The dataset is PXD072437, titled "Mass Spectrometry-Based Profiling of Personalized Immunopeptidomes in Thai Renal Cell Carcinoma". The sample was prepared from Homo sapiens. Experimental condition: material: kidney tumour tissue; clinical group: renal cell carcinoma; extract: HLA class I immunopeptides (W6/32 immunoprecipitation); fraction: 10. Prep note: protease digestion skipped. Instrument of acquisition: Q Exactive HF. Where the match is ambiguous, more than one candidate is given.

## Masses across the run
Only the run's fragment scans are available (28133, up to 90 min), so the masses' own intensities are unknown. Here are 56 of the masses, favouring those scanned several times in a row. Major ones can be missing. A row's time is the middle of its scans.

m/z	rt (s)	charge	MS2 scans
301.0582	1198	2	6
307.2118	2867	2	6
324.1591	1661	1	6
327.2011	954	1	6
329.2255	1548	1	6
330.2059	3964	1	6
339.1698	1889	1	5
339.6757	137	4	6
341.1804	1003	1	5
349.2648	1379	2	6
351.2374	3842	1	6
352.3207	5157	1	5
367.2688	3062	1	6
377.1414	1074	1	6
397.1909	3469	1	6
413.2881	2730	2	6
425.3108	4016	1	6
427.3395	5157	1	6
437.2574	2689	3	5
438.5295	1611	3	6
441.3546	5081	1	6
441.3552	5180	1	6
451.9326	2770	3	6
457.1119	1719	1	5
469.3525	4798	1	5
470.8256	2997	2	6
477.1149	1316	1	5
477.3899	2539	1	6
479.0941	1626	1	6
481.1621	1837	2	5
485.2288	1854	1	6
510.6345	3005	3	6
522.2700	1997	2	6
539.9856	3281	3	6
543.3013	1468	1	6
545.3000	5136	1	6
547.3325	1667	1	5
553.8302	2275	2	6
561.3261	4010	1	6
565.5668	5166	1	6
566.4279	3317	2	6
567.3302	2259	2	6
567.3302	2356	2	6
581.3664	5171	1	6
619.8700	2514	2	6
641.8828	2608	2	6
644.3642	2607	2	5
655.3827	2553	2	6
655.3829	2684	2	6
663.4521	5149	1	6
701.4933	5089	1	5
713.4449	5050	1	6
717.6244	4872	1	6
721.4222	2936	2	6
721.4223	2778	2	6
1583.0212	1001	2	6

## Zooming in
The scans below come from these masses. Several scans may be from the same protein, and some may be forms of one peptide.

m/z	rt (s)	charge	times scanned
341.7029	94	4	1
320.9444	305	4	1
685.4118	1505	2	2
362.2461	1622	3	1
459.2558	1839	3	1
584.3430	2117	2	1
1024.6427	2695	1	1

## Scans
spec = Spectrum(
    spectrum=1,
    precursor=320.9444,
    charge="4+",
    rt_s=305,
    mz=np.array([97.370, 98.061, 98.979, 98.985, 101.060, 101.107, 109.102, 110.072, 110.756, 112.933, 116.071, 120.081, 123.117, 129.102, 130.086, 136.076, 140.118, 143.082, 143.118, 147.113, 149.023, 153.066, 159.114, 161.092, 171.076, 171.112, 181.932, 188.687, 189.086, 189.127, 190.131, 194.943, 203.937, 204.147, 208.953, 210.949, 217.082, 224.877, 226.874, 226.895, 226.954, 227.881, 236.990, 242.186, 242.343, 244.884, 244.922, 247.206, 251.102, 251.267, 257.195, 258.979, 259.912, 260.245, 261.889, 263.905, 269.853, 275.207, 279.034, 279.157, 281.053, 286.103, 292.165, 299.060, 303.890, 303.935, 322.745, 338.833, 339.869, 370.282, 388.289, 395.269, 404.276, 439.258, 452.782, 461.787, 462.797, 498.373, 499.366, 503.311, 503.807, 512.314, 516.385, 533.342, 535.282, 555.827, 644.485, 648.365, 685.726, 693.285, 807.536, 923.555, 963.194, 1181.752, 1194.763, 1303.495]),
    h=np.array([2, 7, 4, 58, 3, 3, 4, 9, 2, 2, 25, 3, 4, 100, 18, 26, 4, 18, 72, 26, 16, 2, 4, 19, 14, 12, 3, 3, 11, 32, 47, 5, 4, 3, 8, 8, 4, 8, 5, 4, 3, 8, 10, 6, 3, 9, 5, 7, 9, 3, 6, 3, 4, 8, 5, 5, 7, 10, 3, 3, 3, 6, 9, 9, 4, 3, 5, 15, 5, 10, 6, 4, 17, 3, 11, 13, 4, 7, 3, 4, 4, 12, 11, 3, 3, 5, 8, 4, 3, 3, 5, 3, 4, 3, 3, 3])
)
Interpreted peaks:
101.107 → immonium K
129.102 → y1-H2O
130.086 → y1-NH3
136.076 → immonium Y
143.118 → a2
147.113 → y1
171.112 → b2
257.195 → y2-H2O
269.853 → y6+++
275.207 → y2
322.745 → y5++
370.282 → y3-H2O
388.289 → y3
404.276 → y6++
452.782 → y7-H2O++
461.787 → y7++
498.373 → y4-H2O
499.366 → y4-NH3
503.311 → y8-H2O++
503.807 → y8-NH3++
512.314 → y8++
516.385 → y4
533.342 → int(YKKL)
535.282 → int(DYKK)
555.827 → y9++
644.485 → y5
807.536 → y6
Best hit: AVSTDYKKLKK
Estimated confidence: very strong
Protein: NADH dehydrogenase [ubiquinone] 1 alpha subcomplex subunit 4-like 2 (NDUFA4L2, Q9NRX3)

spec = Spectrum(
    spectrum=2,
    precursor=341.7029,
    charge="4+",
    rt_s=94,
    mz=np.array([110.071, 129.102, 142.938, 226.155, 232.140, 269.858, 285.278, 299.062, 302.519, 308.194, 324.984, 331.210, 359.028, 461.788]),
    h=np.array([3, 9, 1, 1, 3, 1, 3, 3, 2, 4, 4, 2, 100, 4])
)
Interpreted peaks:
110.071 → immonium H
226.155 → b2
232.140 → y2
308.194 → y8+++
331.210 → y3
461.788 → y8++
Best hit: PKTDHRLGKVGR
Estimated confidence: moderate
Protein: RNA transcription, translation and transport factor protein (RTRAF, Q9Y224), if the peptide is right

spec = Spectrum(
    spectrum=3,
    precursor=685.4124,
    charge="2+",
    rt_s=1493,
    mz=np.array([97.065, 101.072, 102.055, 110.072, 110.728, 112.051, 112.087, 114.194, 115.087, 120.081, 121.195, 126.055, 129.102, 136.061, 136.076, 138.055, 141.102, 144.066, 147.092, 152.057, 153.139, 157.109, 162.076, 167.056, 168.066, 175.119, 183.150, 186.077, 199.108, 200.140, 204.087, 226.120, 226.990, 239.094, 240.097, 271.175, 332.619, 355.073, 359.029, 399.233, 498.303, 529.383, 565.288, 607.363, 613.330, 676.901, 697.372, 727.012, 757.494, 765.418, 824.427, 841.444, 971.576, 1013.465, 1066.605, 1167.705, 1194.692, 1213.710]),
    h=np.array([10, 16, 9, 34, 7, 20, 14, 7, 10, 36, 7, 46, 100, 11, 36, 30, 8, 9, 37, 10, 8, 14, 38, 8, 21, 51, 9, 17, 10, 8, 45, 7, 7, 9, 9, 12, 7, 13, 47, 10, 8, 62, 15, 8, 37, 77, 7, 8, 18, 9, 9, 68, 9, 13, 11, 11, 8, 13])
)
Interpreted peaks:
102.055 → immonium E
112.087 → immonium R-NH3
157.109 → y1-H2O
175.119 → y1
271.175 → y2-NH3
399.233 → b3
498.303 → b4
529.383 → y4
607.363 → y10++
613.330 → b5
676.901 → p-NH3++
757.494 → y6
841.444 → b7
1213.710 → y10
Best hit: RLEVDIDIKIR
Estimated confidence: very strong
Protein: Fibrinogen alpha chain (FGA, P02671)

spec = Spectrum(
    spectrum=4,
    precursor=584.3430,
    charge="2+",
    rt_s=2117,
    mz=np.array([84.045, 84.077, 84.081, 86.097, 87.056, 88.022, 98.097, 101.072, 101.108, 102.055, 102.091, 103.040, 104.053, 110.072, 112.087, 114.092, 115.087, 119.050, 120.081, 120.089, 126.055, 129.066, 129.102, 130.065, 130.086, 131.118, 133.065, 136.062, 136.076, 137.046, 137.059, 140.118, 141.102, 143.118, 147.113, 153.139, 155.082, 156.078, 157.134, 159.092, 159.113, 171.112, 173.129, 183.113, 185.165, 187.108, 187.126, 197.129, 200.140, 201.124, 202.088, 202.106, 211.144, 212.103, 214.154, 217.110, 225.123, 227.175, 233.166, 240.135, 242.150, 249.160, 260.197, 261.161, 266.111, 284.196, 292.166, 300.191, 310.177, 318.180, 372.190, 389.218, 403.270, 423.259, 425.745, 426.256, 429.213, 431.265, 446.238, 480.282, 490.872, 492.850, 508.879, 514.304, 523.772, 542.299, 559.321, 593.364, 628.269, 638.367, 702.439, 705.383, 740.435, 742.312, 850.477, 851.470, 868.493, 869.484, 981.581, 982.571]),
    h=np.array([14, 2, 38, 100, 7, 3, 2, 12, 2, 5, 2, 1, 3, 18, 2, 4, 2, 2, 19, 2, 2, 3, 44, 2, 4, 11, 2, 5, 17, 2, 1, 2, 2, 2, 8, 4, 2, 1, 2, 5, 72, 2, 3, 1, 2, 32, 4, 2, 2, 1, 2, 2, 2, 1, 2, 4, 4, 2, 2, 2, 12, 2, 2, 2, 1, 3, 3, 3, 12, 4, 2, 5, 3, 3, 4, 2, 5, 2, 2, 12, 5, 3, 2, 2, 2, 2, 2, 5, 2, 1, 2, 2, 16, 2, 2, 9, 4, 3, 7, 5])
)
Interpreted peaks:
84.045 → immonium Q-NH3
84.081 → immonium K-NH3
86.097 → immonium L/I
101.072 → immonium Q
101.108 → immonium K
120.081 → immonium F
129.102 → y1-H2O
130.086 → y1-NH3
136.076 → immonium Y
143.118 → int(LG-CO)
147.113 → y1
159.113 → a2
171.112 → int(LG)
187.108 → b2
214.154 → int(LQ-CO)
233.166 → int(FL-CO)
242.150 → int(LQ)
261.161 → int(FL)
284.196 → int(LGL)
292.166 → y2-H2O
300.191 → b3
310.177 → y2
318.180 → int(FLG)
389.218 → int(LQF)
423.259 → y3
431.265 → int(FLGL)
446.238 → int(QFLG)
480.282 → y4
593.364 → y5
740.435 → y6
851.470 → y7-NH3
868.493 → y7
981.581 → y8
Best hit: SVLQFLGLYK
Estimated confidence: very strong
Protein: Small COPII coat GTPase SAR1A (SAR1A, Q9NR31) (or a close relative)

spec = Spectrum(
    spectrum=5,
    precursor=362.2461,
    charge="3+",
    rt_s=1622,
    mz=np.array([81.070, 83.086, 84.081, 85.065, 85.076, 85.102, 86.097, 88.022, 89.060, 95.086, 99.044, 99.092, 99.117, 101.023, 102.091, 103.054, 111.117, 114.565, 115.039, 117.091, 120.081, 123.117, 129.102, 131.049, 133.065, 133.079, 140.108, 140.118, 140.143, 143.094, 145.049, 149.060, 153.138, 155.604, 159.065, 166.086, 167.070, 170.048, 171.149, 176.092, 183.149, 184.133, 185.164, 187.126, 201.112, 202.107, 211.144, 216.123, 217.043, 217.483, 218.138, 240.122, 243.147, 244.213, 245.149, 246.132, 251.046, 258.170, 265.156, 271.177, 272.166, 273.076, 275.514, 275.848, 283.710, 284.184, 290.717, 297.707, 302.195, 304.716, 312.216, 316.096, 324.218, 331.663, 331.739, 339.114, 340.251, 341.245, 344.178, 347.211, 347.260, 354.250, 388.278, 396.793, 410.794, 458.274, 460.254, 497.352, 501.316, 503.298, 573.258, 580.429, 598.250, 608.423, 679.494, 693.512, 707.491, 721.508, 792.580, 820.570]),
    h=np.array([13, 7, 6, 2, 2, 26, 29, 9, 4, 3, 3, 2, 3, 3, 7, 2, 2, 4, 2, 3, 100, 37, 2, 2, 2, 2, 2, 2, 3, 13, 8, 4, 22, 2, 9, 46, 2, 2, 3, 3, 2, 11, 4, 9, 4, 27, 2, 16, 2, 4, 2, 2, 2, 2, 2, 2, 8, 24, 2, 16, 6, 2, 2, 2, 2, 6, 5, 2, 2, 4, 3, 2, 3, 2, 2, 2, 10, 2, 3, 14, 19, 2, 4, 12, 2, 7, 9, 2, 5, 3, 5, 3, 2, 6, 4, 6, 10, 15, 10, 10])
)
Interpreted peaks:
84.081 → immonium K-NH3
86.097 → immonium L/I
120.081 → immonium F
166.086 → y1
265.156 → y2
304.716 → b5++
410.794 → b7++
580.429 → a5
608.423 → b5
693.512 → a6
721.508 → b6
792.580 → a7
820.570 → b7
Best hit: KRLPLLVVF
Estimated confidence: strong
Protein: Adhesion G protein-coupled receptor L4 (ADGRL4, Q9HBW9)

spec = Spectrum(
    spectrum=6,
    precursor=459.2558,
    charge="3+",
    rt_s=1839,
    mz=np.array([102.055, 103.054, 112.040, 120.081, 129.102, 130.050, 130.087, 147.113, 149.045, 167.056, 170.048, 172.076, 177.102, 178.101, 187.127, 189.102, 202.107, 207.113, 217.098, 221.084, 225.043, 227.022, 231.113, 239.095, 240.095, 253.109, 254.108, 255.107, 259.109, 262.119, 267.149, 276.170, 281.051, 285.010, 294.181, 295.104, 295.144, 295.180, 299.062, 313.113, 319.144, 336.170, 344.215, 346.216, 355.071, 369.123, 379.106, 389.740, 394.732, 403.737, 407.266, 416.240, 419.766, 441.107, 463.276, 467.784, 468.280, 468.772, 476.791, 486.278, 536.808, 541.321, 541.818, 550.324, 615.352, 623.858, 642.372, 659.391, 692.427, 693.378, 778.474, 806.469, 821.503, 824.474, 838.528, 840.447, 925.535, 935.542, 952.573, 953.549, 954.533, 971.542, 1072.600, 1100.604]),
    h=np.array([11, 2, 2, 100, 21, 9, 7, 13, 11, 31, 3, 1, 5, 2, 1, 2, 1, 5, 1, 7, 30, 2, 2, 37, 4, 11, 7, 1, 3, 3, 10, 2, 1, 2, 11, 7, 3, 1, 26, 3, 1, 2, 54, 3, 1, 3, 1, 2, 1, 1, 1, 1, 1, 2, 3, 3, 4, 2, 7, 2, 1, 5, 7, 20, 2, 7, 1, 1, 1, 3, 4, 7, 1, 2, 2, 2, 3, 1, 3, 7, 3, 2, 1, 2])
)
Interpreted peaks:
102.055 → a1
120.081 → immonium F
129.102 → y1-H2O
130.050 → b1
130.087 → y1-NH3
147.113 → y1
259.109 → b2-H2O
276.170 → y2-H2O
294.181 → y2
407.266 → y3
416.240 → y9+++
419.766 → y6++
468.280 → y7-NH3++
476.791 → y7++
550.324 → y8++
615.352 → y9-NH3++
623.858 → y9++
821.503 → y6-NH3
838.528 → y6
935.542 → y7-NH3
952.573 → y7
Best hit: (+42.01)-SFFNFRKIFK
Estimated confidence: very strong
Protein: STE20-like serine/threonine-protein kinase (SLK, Q9H2G2)

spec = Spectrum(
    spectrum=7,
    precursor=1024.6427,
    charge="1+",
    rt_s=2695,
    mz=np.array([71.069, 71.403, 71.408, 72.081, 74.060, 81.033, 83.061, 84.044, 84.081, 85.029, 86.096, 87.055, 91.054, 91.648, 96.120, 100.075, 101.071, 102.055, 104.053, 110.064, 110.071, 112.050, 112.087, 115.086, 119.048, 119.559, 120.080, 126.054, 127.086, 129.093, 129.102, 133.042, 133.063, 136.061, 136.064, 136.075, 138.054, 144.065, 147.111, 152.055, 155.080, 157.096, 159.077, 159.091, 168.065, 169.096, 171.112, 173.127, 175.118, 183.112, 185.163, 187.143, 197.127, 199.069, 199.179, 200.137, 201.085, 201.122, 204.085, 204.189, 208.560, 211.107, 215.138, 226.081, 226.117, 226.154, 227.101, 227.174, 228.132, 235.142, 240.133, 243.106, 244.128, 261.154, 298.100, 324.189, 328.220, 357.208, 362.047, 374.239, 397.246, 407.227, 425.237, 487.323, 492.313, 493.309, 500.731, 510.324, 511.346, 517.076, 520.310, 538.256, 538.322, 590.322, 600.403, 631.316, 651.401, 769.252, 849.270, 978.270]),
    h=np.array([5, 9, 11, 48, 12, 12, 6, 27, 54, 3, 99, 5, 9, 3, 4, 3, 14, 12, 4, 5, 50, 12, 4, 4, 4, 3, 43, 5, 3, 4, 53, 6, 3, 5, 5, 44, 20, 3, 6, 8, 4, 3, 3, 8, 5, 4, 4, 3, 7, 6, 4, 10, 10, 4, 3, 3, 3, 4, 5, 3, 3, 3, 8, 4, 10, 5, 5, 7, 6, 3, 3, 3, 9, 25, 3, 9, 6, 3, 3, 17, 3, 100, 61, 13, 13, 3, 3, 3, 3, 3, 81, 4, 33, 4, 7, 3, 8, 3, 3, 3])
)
Interpreted peaks:
72.081 → immonium V
74.060 → immonium T
84.044 → a1
84.081 → immonium K-NH3
86.096 → immonium L/I
87.055 → immonium N
101.071 → immonium Q
129.102 → y1-H2O
147.111 → y1
183.112 → a2
187.143 → int(LT-CO)
197.127 → int(LT-H2O)
199.179 → int(LL-CO)
200.137 → int(LN-CO)
211.107 → b2
215.138 → int(LT)
227.174 → int(LL)
228.132 → int(LN)
261.154 → y2
324.189 → b3
328.220 → int(LTL)
374.239 → y3
407.227 → b4-H2O
425.237 → b4
487.323 → y4
510.324 → a5
520.310 → b5-H2O
538.322 → b5
600.403 → y5
651.401 → b6
Best hit: (-17.03)-QVLTLLLNK
Estimated confidence: very strong
Protein: Ras association domain-containing protein 4 (RASSF4, Q9H2L5)

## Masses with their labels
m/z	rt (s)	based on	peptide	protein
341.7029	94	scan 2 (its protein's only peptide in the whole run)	PKTDHRLGKVGR (uncertain)	RTRAF, if the peptide is right (rests on one peptide)
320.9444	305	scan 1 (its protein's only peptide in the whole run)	AVSTDYKKLKK	NDUFA4L2 (rests on one peptide)
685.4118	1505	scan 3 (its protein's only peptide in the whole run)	RLEVDIDIKIR	FGA (rests on one peptide)
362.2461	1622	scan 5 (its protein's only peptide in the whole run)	KRLPLLVVF	ADGRL4 (rests on one peptide)
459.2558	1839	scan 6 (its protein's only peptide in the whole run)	(+42.01)-SFFNFRKIFK	SLK (rests on one peptide)
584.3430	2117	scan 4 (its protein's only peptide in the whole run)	SVLQFLGLYK	SAR1A (or a close relative) (rests on one peptide)
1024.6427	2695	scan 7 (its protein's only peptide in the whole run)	(-17.03)-QVLTLLLNK	RASSF4 (rests on one peptide)